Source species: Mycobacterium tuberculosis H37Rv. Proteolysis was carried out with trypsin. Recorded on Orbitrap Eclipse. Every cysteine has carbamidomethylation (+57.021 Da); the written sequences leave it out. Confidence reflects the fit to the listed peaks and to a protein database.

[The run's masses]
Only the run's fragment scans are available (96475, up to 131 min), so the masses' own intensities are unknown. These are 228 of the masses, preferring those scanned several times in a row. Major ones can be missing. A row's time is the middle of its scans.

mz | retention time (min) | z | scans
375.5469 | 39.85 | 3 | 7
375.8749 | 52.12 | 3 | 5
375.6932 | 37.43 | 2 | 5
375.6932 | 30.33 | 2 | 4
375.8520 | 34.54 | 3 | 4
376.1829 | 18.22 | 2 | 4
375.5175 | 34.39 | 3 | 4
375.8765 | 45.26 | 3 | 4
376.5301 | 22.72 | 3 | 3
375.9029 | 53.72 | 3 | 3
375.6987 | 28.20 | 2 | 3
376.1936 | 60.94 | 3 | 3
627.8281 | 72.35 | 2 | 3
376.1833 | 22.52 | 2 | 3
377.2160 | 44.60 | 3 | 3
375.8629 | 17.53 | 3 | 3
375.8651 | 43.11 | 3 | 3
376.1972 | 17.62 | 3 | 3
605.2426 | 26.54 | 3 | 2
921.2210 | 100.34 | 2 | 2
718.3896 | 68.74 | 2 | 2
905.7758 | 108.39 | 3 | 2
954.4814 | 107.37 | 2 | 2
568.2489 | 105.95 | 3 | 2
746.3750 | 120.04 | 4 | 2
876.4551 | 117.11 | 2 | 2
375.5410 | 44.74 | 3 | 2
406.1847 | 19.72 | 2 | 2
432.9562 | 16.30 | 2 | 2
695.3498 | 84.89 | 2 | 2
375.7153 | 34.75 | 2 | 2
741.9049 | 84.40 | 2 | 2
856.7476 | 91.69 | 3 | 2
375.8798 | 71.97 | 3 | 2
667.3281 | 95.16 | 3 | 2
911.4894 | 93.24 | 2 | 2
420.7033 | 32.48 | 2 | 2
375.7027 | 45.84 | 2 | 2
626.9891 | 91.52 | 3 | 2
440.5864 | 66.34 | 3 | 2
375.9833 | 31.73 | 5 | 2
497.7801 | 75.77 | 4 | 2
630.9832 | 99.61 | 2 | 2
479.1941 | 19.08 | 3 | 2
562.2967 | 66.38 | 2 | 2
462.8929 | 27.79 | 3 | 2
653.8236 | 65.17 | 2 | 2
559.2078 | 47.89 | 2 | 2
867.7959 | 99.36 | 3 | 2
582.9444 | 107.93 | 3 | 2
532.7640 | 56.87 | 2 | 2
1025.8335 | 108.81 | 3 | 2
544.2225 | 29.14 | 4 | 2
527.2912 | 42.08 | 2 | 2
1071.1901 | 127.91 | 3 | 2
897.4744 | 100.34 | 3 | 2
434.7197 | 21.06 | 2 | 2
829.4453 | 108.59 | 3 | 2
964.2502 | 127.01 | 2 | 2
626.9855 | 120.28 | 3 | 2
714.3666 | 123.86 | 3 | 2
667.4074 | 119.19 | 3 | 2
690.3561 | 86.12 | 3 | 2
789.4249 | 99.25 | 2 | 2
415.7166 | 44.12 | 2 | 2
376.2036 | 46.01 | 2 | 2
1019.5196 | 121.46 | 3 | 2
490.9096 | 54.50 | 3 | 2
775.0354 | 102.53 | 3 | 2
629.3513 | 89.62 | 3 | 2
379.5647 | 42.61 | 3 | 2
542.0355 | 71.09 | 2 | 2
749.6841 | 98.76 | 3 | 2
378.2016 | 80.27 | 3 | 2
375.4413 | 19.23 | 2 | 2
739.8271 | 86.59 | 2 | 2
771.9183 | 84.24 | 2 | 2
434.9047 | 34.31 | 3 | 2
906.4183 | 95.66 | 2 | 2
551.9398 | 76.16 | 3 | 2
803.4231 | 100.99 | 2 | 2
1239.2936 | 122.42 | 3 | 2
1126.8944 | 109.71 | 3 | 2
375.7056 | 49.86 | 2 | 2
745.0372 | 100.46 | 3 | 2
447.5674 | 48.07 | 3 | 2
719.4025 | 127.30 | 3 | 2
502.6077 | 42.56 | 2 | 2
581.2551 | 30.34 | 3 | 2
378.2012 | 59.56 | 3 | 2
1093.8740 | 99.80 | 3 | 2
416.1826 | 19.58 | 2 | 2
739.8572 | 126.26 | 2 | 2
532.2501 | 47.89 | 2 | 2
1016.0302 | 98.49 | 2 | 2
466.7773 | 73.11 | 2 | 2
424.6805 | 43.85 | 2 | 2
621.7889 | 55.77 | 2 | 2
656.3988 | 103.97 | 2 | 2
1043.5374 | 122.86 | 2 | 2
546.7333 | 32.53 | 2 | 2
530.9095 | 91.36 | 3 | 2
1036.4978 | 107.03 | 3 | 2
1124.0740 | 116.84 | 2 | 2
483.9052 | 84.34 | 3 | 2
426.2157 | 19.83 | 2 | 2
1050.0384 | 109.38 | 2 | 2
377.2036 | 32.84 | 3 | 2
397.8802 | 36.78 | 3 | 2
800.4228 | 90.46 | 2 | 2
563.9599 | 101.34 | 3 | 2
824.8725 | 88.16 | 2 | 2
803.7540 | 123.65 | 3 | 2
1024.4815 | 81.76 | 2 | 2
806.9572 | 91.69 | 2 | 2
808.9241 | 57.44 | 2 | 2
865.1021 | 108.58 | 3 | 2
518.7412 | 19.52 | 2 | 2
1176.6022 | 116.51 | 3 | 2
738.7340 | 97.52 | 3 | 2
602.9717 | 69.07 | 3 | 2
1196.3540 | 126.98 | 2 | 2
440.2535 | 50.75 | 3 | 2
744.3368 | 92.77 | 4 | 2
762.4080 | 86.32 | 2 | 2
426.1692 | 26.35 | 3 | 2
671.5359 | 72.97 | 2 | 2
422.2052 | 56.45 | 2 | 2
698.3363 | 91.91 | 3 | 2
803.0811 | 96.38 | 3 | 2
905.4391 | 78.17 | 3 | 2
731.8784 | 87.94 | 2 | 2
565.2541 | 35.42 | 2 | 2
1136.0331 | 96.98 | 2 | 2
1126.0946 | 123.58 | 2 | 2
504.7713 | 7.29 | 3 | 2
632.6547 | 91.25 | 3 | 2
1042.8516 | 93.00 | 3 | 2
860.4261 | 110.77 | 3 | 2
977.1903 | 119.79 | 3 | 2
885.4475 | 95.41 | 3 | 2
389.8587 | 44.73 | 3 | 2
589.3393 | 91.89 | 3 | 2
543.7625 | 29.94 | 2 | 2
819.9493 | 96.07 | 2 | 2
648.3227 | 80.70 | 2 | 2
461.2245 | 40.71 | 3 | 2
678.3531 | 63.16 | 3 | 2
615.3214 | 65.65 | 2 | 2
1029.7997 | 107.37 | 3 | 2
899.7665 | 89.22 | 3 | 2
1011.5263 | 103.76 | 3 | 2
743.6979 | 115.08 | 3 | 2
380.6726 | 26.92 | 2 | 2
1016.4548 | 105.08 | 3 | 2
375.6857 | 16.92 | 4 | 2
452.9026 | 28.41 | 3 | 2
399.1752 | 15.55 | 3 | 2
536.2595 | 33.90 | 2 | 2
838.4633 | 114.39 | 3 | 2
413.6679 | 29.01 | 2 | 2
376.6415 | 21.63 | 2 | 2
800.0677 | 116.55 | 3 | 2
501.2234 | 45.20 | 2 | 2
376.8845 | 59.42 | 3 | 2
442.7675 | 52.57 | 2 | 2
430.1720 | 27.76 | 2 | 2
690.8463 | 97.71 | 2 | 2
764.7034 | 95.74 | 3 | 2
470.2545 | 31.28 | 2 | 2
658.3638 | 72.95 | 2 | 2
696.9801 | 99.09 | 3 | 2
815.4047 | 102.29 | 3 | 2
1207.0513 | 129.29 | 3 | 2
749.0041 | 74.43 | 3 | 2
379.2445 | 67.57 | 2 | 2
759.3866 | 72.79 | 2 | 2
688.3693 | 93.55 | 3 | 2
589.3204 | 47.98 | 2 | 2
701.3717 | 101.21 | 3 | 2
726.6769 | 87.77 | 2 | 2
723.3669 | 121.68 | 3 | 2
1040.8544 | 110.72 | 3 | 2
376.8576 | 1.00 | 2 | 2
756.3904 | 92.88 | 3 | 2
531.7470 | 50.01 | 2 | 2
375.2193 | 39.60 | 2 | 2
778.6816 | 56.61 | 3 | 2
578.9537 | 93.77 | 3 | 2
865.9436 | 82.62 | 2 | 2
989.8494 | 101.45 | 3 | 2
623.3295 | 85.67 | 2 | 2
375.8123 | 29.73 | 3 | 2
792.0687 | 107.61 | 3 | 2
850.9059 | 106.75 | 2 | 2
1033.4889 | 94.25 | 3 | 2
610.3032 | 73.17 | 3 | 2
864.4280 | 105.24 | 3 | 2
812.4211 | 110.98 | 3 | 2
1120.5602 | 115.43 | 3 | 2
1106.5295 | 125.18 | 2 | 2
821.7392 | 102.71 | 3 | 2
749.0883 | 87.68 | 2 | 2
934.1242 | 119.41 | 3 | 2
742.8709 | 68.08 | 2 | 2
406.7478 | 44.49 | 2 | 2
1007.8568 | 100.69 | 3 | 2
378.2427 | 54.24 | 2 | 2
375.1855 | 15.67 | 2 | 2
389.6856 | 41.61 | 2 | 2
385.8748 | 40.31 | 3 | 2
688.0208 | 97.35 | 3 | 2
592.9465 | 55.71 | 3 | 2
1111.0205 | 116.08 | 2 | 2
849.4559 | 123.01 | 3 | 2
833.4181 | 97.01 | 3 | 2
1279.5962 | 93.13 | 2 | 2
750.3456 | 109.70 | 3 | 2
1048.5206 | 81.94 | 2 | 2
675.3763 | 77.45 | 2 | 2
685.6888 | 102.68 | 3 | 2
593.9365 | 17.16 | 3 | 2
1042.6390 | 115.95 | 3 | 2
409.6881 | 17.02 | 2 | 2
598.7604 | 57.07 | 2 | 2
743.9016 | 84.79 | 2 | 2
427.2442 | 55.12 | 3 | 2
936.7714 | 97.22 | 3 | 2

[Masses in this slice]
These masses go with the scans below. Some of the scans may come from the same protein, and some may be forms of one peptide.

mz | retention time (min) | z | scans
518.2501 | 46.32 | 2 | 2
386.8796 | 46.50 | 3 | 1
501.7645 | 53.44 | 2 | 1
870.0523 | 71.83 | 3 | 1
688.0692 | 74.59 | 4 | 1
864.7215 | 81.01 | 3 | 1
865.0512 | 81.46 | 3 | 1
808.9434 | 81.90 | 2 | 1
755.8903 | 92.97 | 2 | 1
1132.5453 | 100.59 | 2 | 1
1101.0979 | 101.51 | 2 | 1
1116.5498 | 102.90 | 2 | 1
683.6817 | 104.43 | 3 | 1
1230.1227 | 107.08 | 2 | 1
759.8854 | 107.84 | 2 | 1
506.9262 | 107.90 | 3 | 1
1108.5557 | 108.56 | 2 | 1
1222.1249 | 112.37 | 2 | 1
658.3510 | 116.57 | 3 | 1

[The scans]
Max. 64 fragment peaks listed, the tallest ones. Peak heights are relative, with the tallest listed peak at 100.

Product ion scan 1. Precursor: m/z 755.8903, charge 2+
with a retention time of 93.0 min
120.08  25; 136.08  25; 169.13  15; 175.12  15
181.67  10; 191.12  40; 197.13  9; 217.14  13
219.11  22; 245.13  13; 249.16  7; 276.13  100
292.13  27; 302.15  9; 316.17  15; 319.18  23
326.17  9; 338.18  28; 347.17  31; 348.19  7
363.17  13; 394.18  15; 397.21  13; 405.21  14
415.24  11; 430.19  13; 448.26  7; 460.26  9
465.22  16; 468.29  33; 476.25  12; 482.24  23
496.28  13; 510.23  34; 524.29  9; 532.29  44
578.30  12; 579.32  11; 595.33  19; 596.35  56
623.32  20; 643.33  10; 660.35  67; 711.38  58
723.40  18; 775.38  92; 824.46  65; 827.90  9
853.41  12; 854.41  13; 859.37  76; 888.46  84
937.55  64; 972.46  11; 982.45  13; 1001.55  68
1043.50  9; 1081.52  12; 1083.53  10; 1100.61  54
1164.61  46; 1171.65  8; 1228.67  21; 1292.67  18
Peak assignments:
175.12 → y1 +R
532.29 → y4 +PLM(ox)
660.35 → y5 +Q
775.38 → y6 +D
888.46 → y7 +I
1001.55 → y8 +L
1164.61 → y9 +Y
1292.67 → y11 +GA
219.11 → b2 +AF
276.13 → b3 +G
347.17 → b4 +A
510.23 → b5 +Y
623.32 → b6 +L
468.29 → y4-64
596.35 → y5-64
643.33 → y5-17
711.38 → y6-64
824.46 → y7-64
937.55 → y8-64
1100.61 → y9-64
1171.65 → y10-64
1228.67 → y11-64
191.12 → a2
319.18 → a4
482.24 → a5
292.13 → internal-GAY
348.19 → internal-AYL
405.21 → internal-GAYL
120.08 → imm(F)
136.08 → imm(Y)
Possible peptides:
#1 AFGAYLIDQPLM(ox)R - 99%
Protein: Probable acyl-CoA dehydrogenase FadE8 (fadE8, I6X9J0)
Probably co-isolated: VPVEAVQPGFSLAIPHDGDYR, charge 3, m/z 756.39; its peaks: b2 197.13, y2 338.18, b5 496.28, b7 723.40, y7 859.37, y8 972.46, y9 1043.50

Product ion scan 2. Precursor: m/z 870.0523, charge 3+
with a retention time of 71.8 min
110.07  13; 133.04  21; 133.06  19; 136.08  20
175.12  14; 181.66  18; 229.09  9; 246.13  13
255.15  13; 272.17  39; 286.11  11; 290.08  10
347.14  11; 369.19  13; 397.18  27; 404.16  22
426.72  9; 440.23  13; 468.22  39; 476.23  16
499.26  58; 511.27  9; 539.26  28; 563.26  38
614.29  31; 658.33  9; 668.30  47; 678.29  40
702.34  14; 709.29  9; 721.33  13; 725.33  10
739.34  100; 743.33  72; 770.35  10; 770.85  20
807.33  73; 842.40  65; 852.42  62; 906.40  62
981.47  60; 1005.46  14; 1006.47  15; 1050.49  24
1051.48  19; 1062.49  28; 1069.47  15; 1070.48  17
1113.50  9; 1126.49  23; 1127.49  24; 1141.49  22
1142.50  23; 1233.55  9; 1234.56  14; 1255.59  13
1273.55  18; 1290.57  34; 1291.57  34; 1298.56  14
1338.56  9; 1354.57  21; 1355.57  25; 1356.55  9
Peak assignments:
175.12 → y1 +R
272.17 → y2 +P
476.23 → y4 +GM(ox)
563.26 → y5 +S
678.29 → y6 +D
807.33 → y7 +E
906.40 → y8 +V
1069.47 → y9 +Y
1126.49 → y10 +G
1354.57 → y13 +GGN
397.18 → b4
468.22 → b5 +A
539.26 → b6 +A
668.30 → b7 +E
739.34 → b8 +A
852.42 → b9 +L
426.72 → b9(2+)
981.47 → b10 +E
1141.49 → b11 +C
770.35 → b16(2+)
255.15 → y2-17
499.26 → y5-64
614.29 → y6-64
743.33 → y7-64
842.40 → y8-64
1005.46 → y9-64
1062.49 → y10-64
1233.55 → y12-64
1290.57 → y13-64
725.33 → y14-18(2+)
721.33 → b8-18
369.19 → a4
440.23 → a5
1113.50 → a11
229.09 → internal-GGN
286.11 → internal-GGNG
290.08 → internal-EC
110.07 → imm(H)
133.04 → imm(C(cam))
136.08 → imm(Y)
1006.47 → y9-64 iso1
1070.48 → y9 iso1
1127.49 → y10 iso1
1142.50 → b11 iso1
1291.57 → y13-64 iso1
1355.57 → y13 iso1
Possible peptides:
#1 STAHAAEALECLGGNGYVEDSGM(ox)PR - 99%
Protein: Probable acyl-CoA dehydrogenase FadE8 (fadE8, I6X9J0)

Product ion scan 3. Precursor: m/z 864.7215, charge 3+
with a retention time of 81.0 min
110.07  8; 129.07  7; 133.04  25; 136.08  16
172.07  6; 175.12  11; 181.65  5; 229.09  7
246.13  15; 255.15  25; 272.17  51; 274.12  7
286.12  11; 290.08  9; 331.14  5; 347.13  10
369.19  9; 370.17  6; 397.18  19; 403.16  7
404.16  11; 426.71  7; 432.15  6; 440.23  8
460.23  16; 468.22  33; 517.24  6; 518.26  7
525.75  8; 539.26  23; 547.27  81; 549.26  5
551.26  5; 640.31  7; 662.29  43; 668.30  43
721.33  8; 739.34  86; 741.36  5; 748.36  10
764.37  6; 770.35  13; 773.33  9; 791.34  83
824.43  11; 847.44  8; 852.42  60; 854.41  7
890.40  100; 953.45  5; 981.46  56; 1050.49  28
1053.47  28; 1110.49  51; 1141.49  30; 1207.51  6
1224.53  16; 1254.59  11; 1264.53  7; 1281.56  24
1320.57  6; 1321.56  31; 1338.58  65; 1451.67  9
Compared with scan 2, this peptide measures about 15.99 Da lighter. The peaks in common include that scan's b8, b9, b9(2+), b10, b11, b16(2+), y1 and y2. Shifted by that mass: that scan's y4 to 460.23, y5 to 547.27, y6 to 662.29, y7 to 791.34, y8 to 890.40.
Peak assignments:
175.12 → y1 +R
272.17 → y2 +P
460.23 → y4 +GM
547.27 → y5 +S
662.29 → y6 +D
791.34 → y7 +E
890.40 → y8 +V
1053.47 → y9 +Y
1110.49 → y10 +G
1224.53 → y11 +N
1281.56 → y12 +G
1338.58 → y13 +G
1451.67 → y14 +L
397.18 → b4
468.22 → b5 +A
539.26 → b6 +A
668.30 → b7 +E
739.34 → b8 +A
370.17 → b8(2+)
852.42 → b9 +L
426.71 → b9(2+)
981.46 → b10 +E
1141.49 → b11 +C
1254.59 → b12 +L
770.35 → b16(2+)
255.15 → y2-17
773.33 → y7-18
1207.51 → y11-17
1264.53 → y12-17
1320.57 → y13-18
1321.56 → y13-17
721.33 → b8-18
369.19 → a4
440.23 → a5
640.31 → a7
824.43 → a9
172.07 → internal-GN
229.09 → internal-GGN
246.13 → internal-CL-28
274.12 → internal-CL
286.12 → internal-GGNG
290.08 → internal-EC
331.14 → internal-CLG
403.16 → internal-LEC
110.07 → imm(H)
133.04 → imm(C(cam))
136.08 → imm(Y)
Possible peptides:
#1 STAHAAEALECLGGNGYVEDSGMPR - 99%
Protein: Probable acyl-CoA dehydrogenase FadE8 (fadE8, I6X9J0)

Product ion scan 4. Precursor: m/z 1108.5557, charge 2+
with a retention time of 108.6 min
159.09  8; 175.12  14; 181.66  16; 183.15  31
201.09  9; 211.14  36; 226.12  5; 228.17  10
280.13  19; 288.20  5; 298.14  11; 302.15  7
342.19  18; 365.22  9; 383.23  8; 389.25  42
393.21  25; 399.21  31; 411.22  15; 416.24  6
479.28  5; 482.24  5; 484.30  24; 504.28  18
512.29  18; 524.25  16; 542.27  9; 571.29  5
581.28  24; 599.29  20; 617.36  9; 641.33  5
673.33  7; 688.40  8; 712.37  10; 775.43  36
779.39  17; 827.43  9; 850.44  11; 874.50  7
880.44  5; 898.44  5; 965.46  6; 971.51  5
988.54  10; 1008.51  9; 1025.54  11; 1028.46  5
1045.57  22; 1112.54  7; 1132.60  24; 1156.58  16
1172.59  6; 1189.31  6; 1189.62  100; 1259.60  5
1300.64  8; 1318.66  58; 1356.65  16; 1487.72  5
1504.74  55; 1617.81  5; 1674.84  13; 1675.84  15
Peak assignments:
175.12 → y1 +R
288.20 → y2 +L
389.25 → y3 +T
504.28 → y4 +D
617.36 → y5 +L
688.40 → y6 +A
775.43 → y7 +S
874.50 → y8 +V
988.54 → y9 +N
1045.57 → y10 +G
1132.60 → y11 +S
1189.62 → y12 +G
1318.66 → y13 +E
1504.74 → y14 +W
1617.81 → y15 +I
1674.84 → y16 +G
1008.51 → y19(2+) +PLM
201.09 → b2 +EA
298.14 → b3 +P
411.22 → b4 +L
542.27 → b5 +M
599.29 → b6 +G
712.37 → b7 +I
898.44 → b8 +W
971.51 → y9-17
1172.59 → y12-17
1300.64 → y13-18
1487.72 → y14-17
280.13 → b3-18
393.21 → b4-18
524.25 → b5-18
581.28 → b6-18
880.44 → b8-18
383.23 → a4
571.29 → a6
183.15 → internal-PL-28
211.14 → internal-PL
302.15 → internal-LMG
342.19 → internal-PLM
399.21 → internal-PLMG
512.29 → internal-PLMGI
159.09 → imm(W)
1675.84 → y16 iso1
Possible peptides:
#1 EAPLMGIWEGSGNVSALDTLR - 99%
Protein: Probable acyl-CoA dehydrogenase FadE8 (fadE8, I6X9J0)
Probably co-isolated: LDGVVHSIGFM(ox)PQTGMGINPFFDAPYADVSK, charge 3, m/z 1109.53; its peaks: y7 779.39, y8 850.44, y9 965.46, b10 1025.54, y11 1259.60, y12 1356.65

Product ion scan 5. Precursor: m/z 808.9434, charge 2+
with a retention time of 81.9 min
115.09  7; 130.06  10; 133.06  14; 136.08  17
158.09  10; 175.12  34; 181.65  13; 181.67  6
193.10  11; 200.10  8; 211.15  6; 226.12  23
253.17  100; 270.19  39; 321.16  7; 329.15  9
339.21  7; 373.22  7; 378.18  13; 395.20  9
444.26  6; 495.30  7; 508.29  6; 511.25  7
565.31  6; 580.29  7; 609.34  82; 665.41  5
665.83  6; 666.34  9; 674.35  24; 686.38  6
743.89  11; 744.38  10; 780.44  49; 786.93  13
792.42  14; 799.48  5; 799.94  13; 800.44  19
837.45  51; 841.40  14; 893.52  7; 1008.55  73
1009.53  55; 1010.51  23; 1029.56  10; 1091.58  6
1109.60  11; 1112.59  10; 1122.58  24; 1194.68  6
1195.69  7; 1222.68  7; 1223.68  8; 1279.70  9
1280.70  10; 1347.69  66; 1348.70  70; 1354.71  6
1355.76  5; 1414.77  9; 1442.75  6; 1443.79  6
Peak assignments:
175.12 → y1 +R
395.20 → y3 +GY
508.29 → y4 +I
609.34 → y5 +T
837.45 → y7 +LD
1122.58 → y10 +LGD
1347.69 → y12 +PQ
674.35 → y12(2+)
270.19 → b2 +LR
495.30 → b4 +PQ
665.41 → b6 +LG
780.44 → b7 +D
893.52 → b8 +L
1008.55 → b9 +D
1109.60 → b10 +T
1222.68 → b11 +I
1279.70 → b12 +G
158.09 → y1-17
321.16 → y2-17
378.18 → y3-17
665.83 → y12-17(2+)
743.89 → y13-17(2+)
253.17 → b2-17
1091.58 → b10-18
1194.68 → a11
799.94 → parent-18(2+)
226.12 → internal-PQ
339.21 → internal-PQL
511.25 → internal-PQLGD
136.08 → imm(Y)
666.34 → y12-17(2+) iso1
800.44 → parent-18(2+) iso1
1195.69 → a11 iso1
1223.68 → b11 iso1
1280.70 → b12 iso1
1348.70 → y12 iso1
Possible peptides:
#1 LRPQLGDLDTIGYR - 99%
Protein: Probable acyl-CoA dehydrogenase FadE8 (fadE8, I6X9J0)

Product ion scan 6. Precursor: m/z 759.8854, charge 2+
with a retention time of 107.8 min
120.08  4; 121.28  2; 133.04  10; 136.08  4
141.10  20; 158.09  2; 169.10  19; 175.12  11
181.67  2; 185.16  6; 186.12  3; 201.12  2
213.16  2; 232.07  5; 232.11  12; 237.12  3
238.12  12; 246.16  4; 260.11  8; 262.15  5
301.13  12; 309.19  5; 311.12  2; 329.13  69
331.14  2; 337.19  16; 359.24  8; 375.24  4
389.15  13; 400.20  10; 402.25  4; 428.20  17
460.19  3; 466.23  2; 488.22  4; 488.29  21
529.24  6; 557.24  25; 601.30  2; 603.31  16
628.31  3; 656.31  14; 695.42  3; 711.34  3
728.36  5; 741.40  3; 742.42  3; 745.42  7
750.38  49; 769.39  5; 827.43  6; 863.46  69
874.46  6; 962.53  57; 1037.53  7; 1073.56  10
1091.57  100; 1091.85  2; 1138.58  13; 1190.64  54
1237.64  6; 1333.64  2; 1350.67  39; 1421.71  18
Peak assignments:
175.12 → y1 +R
246.16 → y2 +A
359.24 → y3 +L
488.29 → y4 +E
603.31 → y5 +D
750.38 → y6 +F
863.46 → y7 +L
962.53 → y8 +V
1091.57 → y9 +E
1190.64 → y10 +V
1350.67 → y11 +C
1421.71 → y12 +A
169.10 → b2 +PA
329.13 → b3 +C
428.20 → b4 +V
557.24 → b5 +E
656.31 → b6 +V
769.39 → b7 +L
158.09 → y1-17
1073.56 → y9-18
1333.64 → y11-17
311.12 → b3-18
141.10 → a2
301.13 → a3
400.20 → a4
529.24 → a5
628.31 → a6
741.40 → a7
185.16 → internal-VL-28
213.16 → internal-VL
232.07 → internal-AC
232.11 → internal-CV-28
260.11 → internal-CV
331.14 → internal-ACV
389.15 → internal-CVE
460.19 → internal-ACVE
488.22 → internal-CVEV
120.08 → imm(F)
133.04 → imm(C(cam))
Possible peptides:
#1 PACVEVLFDELAR - 99%
Protein: Probable acyl-CoA dehydrogenase FadE8 (fadE8, I6X9J0)

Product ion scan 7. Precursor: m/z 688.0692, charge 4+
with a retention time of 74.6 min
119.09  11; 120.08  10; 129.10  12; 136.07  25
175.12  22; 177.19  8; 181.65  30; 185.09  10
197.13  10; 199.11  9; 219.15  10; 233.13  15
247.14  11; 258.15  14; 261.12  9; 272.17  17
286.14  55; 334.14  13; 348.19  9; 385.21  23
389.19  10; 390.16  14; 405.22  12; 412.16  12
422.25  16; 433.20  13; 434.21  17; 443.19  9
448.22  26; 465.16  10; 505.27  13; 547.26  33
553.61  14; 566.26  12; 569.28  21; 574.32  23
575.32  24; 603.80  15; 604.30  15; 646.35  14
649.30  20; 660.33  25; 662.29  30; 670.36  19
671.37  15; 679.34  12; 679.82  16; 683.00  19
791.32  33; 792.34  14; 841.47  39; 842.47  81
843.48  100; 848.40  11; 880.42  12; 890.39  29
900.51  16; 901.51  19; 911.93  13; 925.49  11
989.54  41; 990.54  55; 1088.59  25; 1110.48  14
Peak assignments:
175.12 → y1 +R
272.17 → y2 +P
547.26 → y5 +SGM
662.29 → y6 +D
791.32 → y7 +E
890.39 → y8 +V
1110.48 → y10 +GY
348.19 → b7(2+)
448.22 → b9(2+) +EA
569.28 → b11(2+) +LE
649.30 → b12(2+) +C
433.20 → b12(3+)
848.40 → b17(2+)
385.21 → internal-AEAL
136.07 → imm(Y)
Possible peptides:
#1 RSTAHAAEALECLGGNGYVEDSGMPR isolated at M+1 - 90%
Protein: Probable acyl-CoA dehydrogenase FadE8 (fadE8, I6X9J0)

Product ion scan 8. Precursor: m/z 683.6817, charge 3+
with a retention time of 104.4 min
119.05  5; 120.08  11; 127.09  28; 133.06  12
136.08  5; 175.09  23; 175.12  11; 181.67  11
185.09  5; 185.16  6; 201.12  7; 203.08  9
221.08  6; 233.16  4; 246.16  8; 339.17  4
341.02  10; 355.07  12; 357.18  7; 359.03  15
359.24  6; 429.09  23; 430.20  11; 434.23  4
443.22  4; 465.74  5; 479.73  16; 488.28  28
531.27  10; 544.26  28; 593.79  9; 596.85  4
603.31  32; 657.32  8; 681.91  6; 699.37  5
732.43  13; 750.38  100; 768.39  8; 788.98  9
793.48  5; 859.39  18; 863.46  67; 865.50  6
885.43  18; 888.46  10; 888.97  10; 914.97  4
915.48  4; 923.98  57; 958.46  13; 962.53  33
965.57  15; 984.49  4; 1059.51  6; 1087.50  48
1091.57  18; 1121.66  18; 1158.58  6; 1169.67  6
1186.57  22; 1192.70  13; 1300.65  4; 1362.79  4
Compared with scan 6, the neutral mass is about 530.27 Da heavier. Recurring here: that scan's y2, y3, y4, y5, y6, y7, y8 and y9. Shifted by that mass: that scan's b2 to 699.37 (b7 here), b3 to 859.39 (b8 here), b4 to 958.46 (b9 here), b5 to 1087.50 (b10 here), b6 to 1186.57 (b11 here).
Peak assignments:
175.12 → y1 +R
246.16 → y2 +A
359.24 → y3 +L
488.28 → y4 +E
603.31 → y5 +D
750.38 → y6 +F
863.46 → y7 +L
962.53 → y8 +V
1091.57 → y9 +E
888.46 → y15(2+)
923.98 → y16(2+) +A
203.08 → b2 +AM
531.27 → b5 +ATR
699.37 → b7 +PA
859.39 → b8 +C
430.20 → b8(2+)
958.46 → b9 +V
479.73 → b9(2+)
1087.50 → b10 +E
544.26 → b10(2+)
1186.57 → b11 +V
593.79 → b11(2+)
914.97 → y16-18(2+)
175.09 → a2
1059.51 → a10
1158.58 → a11
120.08 → imm(F)
Possible peptides:
#1 AMATRPACVEVLFDELAR - 99%
Protein: Probable acyl-CoA dehydrogenase FadE8 (fadE8, I6X9J0)
Probably co-isolated: ATTTVITGLAGVTAYEILKK, charge 3, m/z 684.07; its peaks: y6 793.48, y8 965.57, y10 1121.66, y11 1192.70

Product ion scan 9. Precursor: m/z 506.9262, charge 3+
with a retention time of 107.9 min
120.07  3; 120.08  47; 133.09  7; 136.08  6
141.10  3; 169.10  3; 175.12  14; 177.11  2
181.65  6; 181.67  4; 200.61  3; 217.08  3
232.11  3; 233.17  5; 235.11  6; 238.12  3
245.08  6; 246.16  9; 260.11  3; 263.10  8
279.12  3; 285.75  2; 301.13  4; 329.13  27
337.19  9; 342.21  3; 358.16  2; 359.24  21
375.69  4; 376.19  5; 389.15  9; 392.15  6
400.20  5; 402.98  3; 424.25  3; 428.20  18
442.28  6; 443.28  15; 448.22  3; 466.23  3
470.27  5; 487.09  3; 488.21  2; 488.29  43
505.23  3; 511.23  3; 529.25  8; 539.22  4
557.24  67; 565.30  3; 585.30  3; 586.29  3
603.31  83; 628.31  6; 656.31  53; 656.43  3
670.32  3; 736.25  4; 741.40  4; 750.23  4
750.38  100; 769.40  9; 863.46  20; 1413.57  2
Same neutral mass as scan 6, in a different charge state and at about the same time. Shared peaks include that scan's b7, y1, y2, y3, y4, y5, y6 and y7.
Peak assignments:
175.12 → y1 +R
246.16 → y2 +A
359.24 → y3 +L
488.29 → y4 +E
603.31 → y5 +D
750.38 → y6 +F
375.69 → y6(2+)
863.46 → y7 +L
169.10 → b2 +PA
329.13 → b3 +C
428.20 → b4 +V
557.24 → b5 +E
656.31 → b6 +V
769.40 → b7 +L
342.21 → y3-17
470.27 → y4-18
585.30 → y5-18
586.29 → y5-17
141.10 → a2
301.13 → a3
400.20 → a4
529.25 → a5
628.31 → a6
741.40 → a7
232.11 → internal-CV-28
235.11 → internal-FD-28
245.08 → internal-DE
260.11 → internal-CV
263.10 → internal-FD
358.16 → internal-DEL
376.19 → internal-LFD
389.15 → internal-CVE
392.15 → internal-FDE
505.23 → internal-LFDE
120.08 → imm(F)
Possible peptides:
#1 PACVEVLFDELAR - 99%
Protein: Probable acyl-CoA dehydrogenase FadE8 (fadE8, I6X9J0)

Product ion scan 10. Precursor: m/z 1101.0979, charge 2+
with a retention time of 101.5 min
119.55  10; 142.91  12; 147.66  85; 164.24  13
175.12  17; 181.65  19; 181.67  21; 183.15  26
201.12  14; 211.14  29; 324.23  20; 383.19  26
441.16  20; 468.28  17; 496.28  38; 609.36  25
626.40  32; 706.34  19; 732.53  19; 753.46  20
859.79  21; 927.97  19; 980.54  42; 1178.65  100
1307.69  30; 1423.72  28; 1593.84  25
Peak assignments:
175.12 → y1 +R
626.40 → y6
980.54 → y9 +PEQ
1178.65 → y11 +PT
1307.69 → y12 +E
383.19 → b4
496.28 → b5 +I
609.36 → b6 +L
468.28 → a5
183.15 → internal-PI-28
211.14 → internal-PI
324.23 → internal-PIL
Possible peptides:
#1 GLDPILGLDEPTPEQPALAVR - 90%
Protein: Probable transcriptional regulatory protein (Probably TetR/AcrR-family) (Rv0232, P96415)

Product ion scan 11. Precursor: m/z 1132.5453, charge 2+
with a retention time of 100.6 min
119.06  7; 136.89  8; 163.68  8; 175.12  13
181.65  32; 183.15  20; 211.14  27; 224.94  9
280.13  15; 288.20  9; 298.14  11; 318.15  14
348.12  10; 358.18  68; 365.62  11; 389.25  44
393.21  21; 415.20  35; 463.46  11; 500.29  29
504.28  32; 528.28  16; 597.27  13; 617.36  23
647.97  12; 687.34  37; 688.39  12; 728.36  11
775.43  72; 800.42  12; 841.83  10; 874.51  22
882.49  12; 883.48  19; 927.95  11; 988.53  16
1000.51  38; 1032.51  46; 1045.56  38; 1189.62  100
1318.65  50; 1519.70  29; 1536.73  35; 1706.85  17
Compared with scan 4, the neutral mass is about 47.98 Da heavier. Shared peaks include that scan's y5, y6, y7, y8, y9, y10, y12 and y13. Shifted by that mass, divided by the ion's charge: scan 4's y19(2+) to 1032.51.
Peak assignments:
175.12 → y1 +R
288.20 → y2 +L
389.25 → y3 +T
504.28 → y4 +D
617.36 → y5 +L
688.39 → y6 +A
775.43 → y7 +S
874.51 → y8 +V
988.53 → y9 +N
1045.56 → y10 +G
1189.62 → y12 +GS
1318.65 → y13 +E
1536.73 → y14 +W(diox)
1706.85 → y16 +GI
1032.51 → y19(2+) +PLM(ox)
298.14 → b3 +EAP
728.36 → b7
1519.70 → y14-17
1000.51 → y19-64(2+)
280.13 → b3-18
393.21 → b4-18
597.27 → b6-18
183.15 → internal-PL-28
211.14 → internal-PL
318.15 → internal-LM(ox)G
358.18 → internal-PLM(ox)
415.20 → internal-PLM(ox)G
528.28 → internal-PLM(ox)GI
Possible peptides:
#1 EAPLM(ox)GIW(diox)EGSGNVSALDTLR - 90%
Protein: Probable acyl-CoA dehydrogenase FadE8 (fadE8, I6X9J0)

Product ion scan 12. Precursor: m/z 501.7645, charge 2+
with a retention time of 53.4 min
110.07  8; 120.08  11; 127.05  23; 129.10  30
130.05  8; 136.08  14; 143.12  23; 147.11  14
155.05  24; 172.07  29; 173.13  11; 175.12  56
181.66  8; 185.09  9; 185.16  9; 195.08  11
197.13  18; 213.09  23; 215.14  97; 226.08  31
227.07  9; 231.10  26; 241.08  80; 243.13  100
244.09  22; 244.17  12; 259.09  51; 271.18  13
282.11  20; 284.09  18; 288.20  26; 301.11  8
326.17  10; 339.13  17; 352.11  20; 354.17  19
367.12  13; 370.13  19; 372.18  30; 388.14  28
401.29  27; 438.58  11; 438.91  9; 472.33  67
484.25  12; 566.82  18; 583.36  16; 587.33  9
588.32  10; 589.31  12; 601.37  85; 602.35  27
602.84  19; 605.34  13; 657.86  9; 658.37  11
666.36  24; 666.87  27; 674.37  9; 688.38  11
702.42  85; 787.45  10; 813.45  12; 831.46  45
Peak assignments:
175.12 → y1 +R
288.20 → y2 +L
401.29 → y3 +L
472.33 → y4 +A
601.37 → y5 +E
702.42 → y6 +T
831.46 → y7 +E
172.07 → b2 +GN
301.11 → b3 +E
271.18 → y2-17
583.36 → y5-18
813.45 → y7-18
155.05 → b2-17
284.09 → b3-17
Possible peptides:
#1 GNETEALLR - 99%
Protein: Probable acyl-CoA dehydrogenase FadE8 (fadE8, I6X9J0)

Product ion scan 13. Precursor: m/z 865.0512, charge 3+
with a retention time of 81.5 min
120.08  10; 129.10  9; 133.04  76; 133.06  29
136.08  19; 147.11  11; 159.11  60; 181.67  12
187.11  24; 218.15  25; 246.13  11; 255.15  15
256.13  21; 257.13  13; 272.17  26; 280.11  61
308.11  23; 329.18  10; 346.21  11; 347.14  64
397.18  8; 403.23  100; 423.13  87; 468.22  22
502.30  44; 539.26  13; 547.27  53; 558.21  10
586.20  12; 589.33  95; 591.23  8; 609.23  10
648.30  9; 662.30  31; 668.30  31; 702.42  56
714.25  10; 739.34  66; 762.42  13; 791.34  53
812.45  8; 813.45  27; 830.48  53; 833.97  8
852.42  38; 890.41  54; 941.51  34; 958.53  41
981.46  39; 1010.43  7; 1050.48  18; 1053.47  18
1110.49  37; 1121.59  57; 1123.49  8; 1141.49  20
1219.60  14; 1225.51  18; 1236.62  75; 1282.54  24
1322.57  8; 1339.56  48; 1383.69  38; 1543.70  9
Relative to scan 3, the neutral mass is about 0.99 Da heavier. The peaks in common include scan 3's b11, y2, y5, y6, y7, y8, y9 and y10. Shifted by that mass: scan 3's y11 to 1225.51, y12 to 1282.54, y13 to 1339.56.
Peak assignments:
272.17 → y2 +PR
547.27 → y5 +SGM
662.30 → y6 +D
791.34 → y7 +E
890.41 → y8 +V
1053.47 → y9 +Y
1110.49 → y10 +G
1225.51 → y11 +N(deam)
1282.54 → y12 +G
1339.56 → y13 +G
397.18 → b4
468.22 → b5 +A
539.26 → b6 +A
668.30 → b7 +E
739.34 → b8 +A
852.42 → b9 +L
981.46 → b10 +E
1141.49 → b11 +C
255.15 → y2-17
1123.49 → b11-18
133.04 → imm(C(cam))
136.08 → imm(Y)
Possible peptides:
#1 STAHAAEALECLGGN(deam)GYVEDSGMPR - 99%
Protein: Probable acyl-CoA dehydrogenase FadE8 (fadE8, I6X9J0)

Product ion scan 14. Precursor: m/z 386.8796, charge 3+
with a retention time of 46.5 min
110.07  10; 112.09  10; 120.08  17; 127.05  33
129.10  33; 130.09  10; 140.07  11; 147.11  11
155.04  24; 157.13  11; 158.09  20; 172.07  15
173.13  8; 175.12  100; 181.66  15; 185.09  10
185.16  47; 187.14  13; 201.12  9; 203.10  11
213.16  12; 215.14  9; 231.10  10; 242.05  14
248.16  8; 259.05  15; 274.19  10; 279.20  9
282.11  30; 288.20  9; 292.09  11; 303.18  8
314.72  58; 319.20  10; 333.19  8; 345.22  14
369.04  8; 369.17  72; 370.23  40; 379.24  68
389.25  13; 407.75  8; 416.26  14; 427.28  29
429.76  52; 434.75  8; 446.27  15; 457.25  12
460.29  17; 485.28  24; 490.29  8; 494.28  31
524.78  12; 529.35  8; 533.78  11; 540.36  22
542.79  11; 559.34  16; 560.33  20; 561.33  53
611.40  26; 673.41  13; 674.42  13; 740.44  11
Peak assignments:
175.12 → y1 +R
279.20 → y4(2+) +LLR
314.72 → y5(2+) +A
379.24 → y6(2+) +E
429.76 → y7(2+) +T
494.28 → y8(2+) +E
172.07 → b2 +GN
158.09 → y1-17
427.28 → y3-17
540.36 → y4-17
611.40 → y5-17
740.44 → y6-17
370.23 → y6-18(2+)
485.28 → y8-18(2+)
542.79 → y9-17(2+)
155.04 → b2-17
203.10 → internal-ET-28
231.10 → internal-ET
112.09 → imm(R-17)
Possible peptides:
#1 GNETEALLRR - 99%
Protein: Probable acyl-CoA dehydrogenase FadE8 (fadE8, I6X9J0)

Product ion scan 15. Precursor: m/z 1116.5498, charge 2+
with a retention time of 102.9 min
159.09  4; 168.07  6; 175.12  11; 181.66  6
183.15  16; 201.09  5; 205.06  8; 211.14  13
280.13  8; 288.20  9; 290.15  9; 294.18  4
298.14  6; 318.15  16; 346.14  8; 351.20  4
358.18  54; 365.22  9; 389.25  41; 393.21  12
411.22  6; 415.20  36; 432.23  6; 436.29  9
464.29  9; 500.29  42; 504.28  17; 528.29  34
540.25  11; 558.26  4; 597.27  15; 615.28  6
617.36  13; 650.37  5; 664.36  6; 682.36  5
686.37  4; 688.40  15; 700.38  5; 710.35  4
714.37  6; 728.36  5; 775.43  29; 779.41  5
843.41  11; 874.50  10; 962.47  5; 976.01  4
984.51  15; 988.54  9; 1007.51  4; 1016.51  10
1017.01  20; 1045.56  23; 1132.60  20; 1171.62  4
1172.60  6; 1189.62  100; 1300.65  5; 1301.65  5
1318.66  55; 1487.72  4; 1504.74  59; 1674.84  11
Compared with scan 4, this peptide measures about 15.99 Da heavier. Recurring here: scan 4's y8, y9, y10, y11, y12, y13, y14 and y16. Shifted by that mass, divided by the ion's charge: that scan's b5 to 558.26, b6 to 615.28, b7 to 728.36, y19(2+) to 1016.51.
Peak assignments:
175.12 → y1 +R
288.20 → y2 +L
389.25 → y3 +T
504.28 → y4 +D
617.36 → y5 +L
688.40 → y6 +A
775.43 → y7 +S
874.50 → y8 +V
988.54 → y9 +N
1045.56 → y10 +G
1132.60 → y11 +S
1189.62 → y12 +G
1318.66 → y13 +E
1504.74 → y14 +W
1674.84 → y16 +GI
1016.51 → y19(2+) +PLM(ox)
201.09 → b2 +EA
298.14 → b3 +P
411.22 → b4 +L
558.26 → b5 +M(ox)
615.28 → b6 +G
728.36 → b7 +I
1171.62 → y12-18
1172.60 → y12-17
1300.65 → y13-18
1487.72 → y14-17
984.51 → y19-64(2+)
1007.51 → y19-18(2+)
280.13 → b3-18
393.21 → b4-18
540.25 → b5-18
597.27 → b6-18
664.36 → b7-64
710.35 → b7-18
183.15 → internal-PL-28
205.06 → internal-M(ox)G
211.14 → internal-PL
318.15 → internal-LM(ox)G
358.18 → internal-PLM(ox)
415.20 → internal-PLM(ox)G
528.29 → internal-PLM(ox)GI
714.37 → internal-PLM(ox)GIW
159.09 → imm(W)
1017.01 → y19(2+) iso1
1301.65 → y13-18 iso1
Possible peptides:
#1 EAPLM(ox)GIWEGSGNVSALDTLR - 99%
Protein: Probable acyl-CoA dehydrogenase FadE8 (fadE8, I6X9J0)

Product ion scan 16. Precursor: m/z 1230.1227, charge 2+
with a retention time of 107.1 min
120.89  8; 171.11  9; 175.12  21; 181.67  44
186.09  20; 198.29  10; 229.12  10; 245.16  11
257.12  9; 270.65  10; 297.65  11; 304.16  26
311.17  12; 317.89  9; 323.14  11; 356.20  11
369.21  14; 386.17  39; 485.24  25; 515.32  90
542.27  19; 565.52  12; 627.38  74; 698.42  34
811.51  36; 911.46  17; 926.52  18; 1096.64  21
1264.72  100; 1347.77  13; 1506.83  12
Peak assignments:
175.12 → y1 +R
304.16 → y2 +E
627.38 → y5 +PIL
698.42 → y6 +A
811.51 → y7 +L
926.52 → y8 +D
1096.64 → y10 +GL
1264.72 → y12 +PA
171.11 → b2 +LG
356.20 → b4 +GQ
542.27 → b5 +W
1347.77 → y13-64
229.12 → internal-LD
Possible peptides:
#1 LGGQWGGAYGTM(ox)PAGLDLAPILER - 90%
Protein: Probable acyl-CoA dehydrogenase FadE8 (fadE8, I6X9J0)
Probably co-isolated: NAAEVVNDQAWIEDEFIPTVAK, charge 2, m/z 1230.11; its peaks: b2 186.09, b3 257.12, b4 386.17, b5 485.24, y5 515.32

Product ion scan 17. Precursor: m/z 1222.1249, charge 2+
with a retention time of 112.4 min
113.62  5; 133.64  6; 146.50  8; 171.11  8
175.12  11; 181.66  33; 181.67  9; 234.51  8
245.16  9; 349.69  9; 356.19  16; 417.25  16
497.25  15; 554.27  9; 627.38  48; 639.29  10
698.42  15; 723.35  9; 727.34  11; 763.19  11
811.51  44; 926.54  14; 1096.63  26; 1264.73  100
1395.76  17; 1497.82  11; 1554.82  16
Compared with scan 16, the neutral mass is about 16.00 Da lighter. Recurring here: scan 16's b4, y1, y5, y6, y7, y8, y10 and y12.
Peak assignments:
175.12 → y1 +R
417.25 → y3 +LE
627.38 → y5 +PI
698.42 → y6 +A
811.51 → y7 +L
926.54 → y8 +D
1096.63 → y10 +GL
1264.73 → y12 +PA
1395.76 → y13 +M
171.11 → b2 +LG
356.19 → b4 +GQ
727.34 → b8
639.29 → b7-17
Possible peptides:
#1 LGGQWGGAYGTMPAGLDLAPILER - 99%
Protein: Probable acyl-CoA dehydrogenase FadE8 (fadE8, I6X9J0)

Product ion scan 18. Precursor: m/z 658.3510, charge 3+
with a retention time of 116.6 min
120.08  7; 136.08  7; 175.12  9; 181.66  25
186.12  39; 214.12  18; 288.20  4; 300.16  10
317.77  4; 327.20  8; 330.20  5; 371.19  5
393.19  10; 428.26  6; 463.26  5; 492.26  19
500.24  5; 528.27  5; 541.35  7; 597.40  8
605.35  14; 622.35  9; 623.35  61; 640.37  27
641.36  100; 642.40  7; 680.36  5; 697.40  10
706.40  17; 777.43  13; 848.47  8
Peak assignments:
175.12 → y1 +R
393.19 → y3 +AM(ox)
492.26 → y4 +V
605.35 → y5 +I
706.40 → y6 +T
777.43 → y7 +A
848.47 → y8 +A
214.12 → b2 +NV
327.20 → b3 +L
428.26 → y4-64
541.35 → y5-64
642.40 → y6-64
680.36 → b7-17
186.12 → a2
300.16 → internal-LAD
371.19 → internal-ADLA
Possible peptides:
#1 NVLADLAVEAEAATIVAM(ox)R - 99%
Protein: Probable acyl-CoA dehydrogenase FadE8 (fadE8, I6X9J0)

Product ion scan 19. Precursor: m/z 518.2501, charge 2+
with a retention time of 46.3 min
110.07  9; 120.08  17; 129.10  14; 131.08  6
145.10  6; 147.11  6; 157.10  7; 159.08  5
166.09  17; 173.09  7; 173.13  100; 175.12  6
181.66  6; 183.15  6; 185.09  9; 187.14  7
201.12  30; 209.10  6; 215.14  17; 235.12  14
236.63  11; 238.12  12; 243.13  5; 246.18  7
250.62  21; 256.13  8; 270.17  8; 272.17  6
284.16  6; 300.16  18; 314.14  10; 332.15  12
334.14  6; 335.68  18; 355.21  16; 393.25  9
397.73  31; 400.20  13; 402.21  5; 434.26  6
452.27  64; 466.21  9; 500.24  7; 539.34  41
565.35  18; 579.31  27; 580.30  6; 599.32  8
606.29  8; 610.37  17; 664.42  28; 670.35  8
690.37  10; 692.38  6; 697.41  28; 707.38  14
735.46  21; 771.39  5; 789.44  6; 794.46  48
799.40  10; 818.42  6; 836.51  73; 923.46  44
Peak assignments:
166.09 → y1 +F
332.15 → b3 +HGH
500.24 → b5 +PA
250.62 → b5(2+)
599.32 → b6 +V
300.16 → b6(2+)
670.35 → b7 +A
335.68 → b7(2+)
799.40 → b8 +E
400.20 → b8(2+)
314.14 → b3-18
771.39 → a8
110.07 → imm(H)
120.08 → imm(F)
Possible peptides:
#1 HGHPAVAEAF - 90%
Protein: Probable acyl-CoA dehydrogenase FadE8 (fadE8, I6X9J0)

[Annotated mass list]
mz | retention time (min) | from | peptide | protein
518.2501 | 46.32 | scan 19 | HGHPAVAEAF | fadE8
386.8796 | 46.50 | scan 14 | GNETEALLRR | fadE8
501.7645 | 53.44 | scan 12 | GNETEALLR | fadE8
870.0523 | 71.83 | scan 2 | STAHAAEALECLGGNGYVEDSGM(ox)PR | fadE8
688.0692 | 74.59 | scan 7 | RSTAHAAEALECLGGNGYVEDSGMPR isolated at M+1 | fadE8
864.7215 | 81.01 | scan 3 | STAHAAEALECLGGNGYVEDSGMPR | fadE8
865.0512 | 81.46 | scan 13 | STAHAAEALECLGGN(deam)GYVEDSGMPR | fadE8
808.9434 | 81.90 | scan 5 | LRPQLGDLDTIGYR | fadE8
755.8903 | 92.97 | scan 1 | AFGAYLIDQPLM(ox)R | fadE8
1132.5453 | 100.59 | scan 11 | EAPLM(ox)GIW(diox)EGSGNVSALDTLR | fadE8
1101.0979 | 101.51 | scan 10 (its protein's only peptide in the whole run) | GLDPILGLDEPTPEQPALAVR | Probable transcriptional regulatory protein (Probably TetR/AcrR-family) (P96415) (rests on one peptide)
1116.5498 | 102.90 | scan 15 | EAPLM(ox)GIWEGSGNVSALDTLR | fadE8
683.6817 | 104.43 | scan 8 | AMATRPACVEVLFDELAR | fadE8
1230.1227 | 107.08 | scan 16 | LGGQWGGAYGTM(ox)PAGLDLAPILER | fadE8
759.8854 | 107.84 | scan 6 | PACVEVLFDELAR | fadE8
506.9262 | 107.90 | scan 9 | PACVEVLFDELAR | fadE8
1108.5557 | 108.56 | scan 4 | EAPLMGIWEGSGNVSALDTLR | fadE8
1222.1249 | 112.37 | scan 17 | LGGQWGGAYGTMPAGLDLAPILER | fadE8
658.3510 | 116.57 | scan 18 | NVLADLAVEAEAATIVAM(ox)R | fadE8

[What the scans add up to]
- Scans 1, 2, 3, 4, 5, 6, 7, 8, 9, 11, 12, 13, 14, 15, 16, 17, 18 and 19: 12 peptides of Probable acyl-CoA dehydrogenase FadE8 (fadE8, I6X9J0). These scans cover residues 321-352, 363-372, 385-410, 414-452, 467-480, 500-509 and 514-537 of its 542 residues.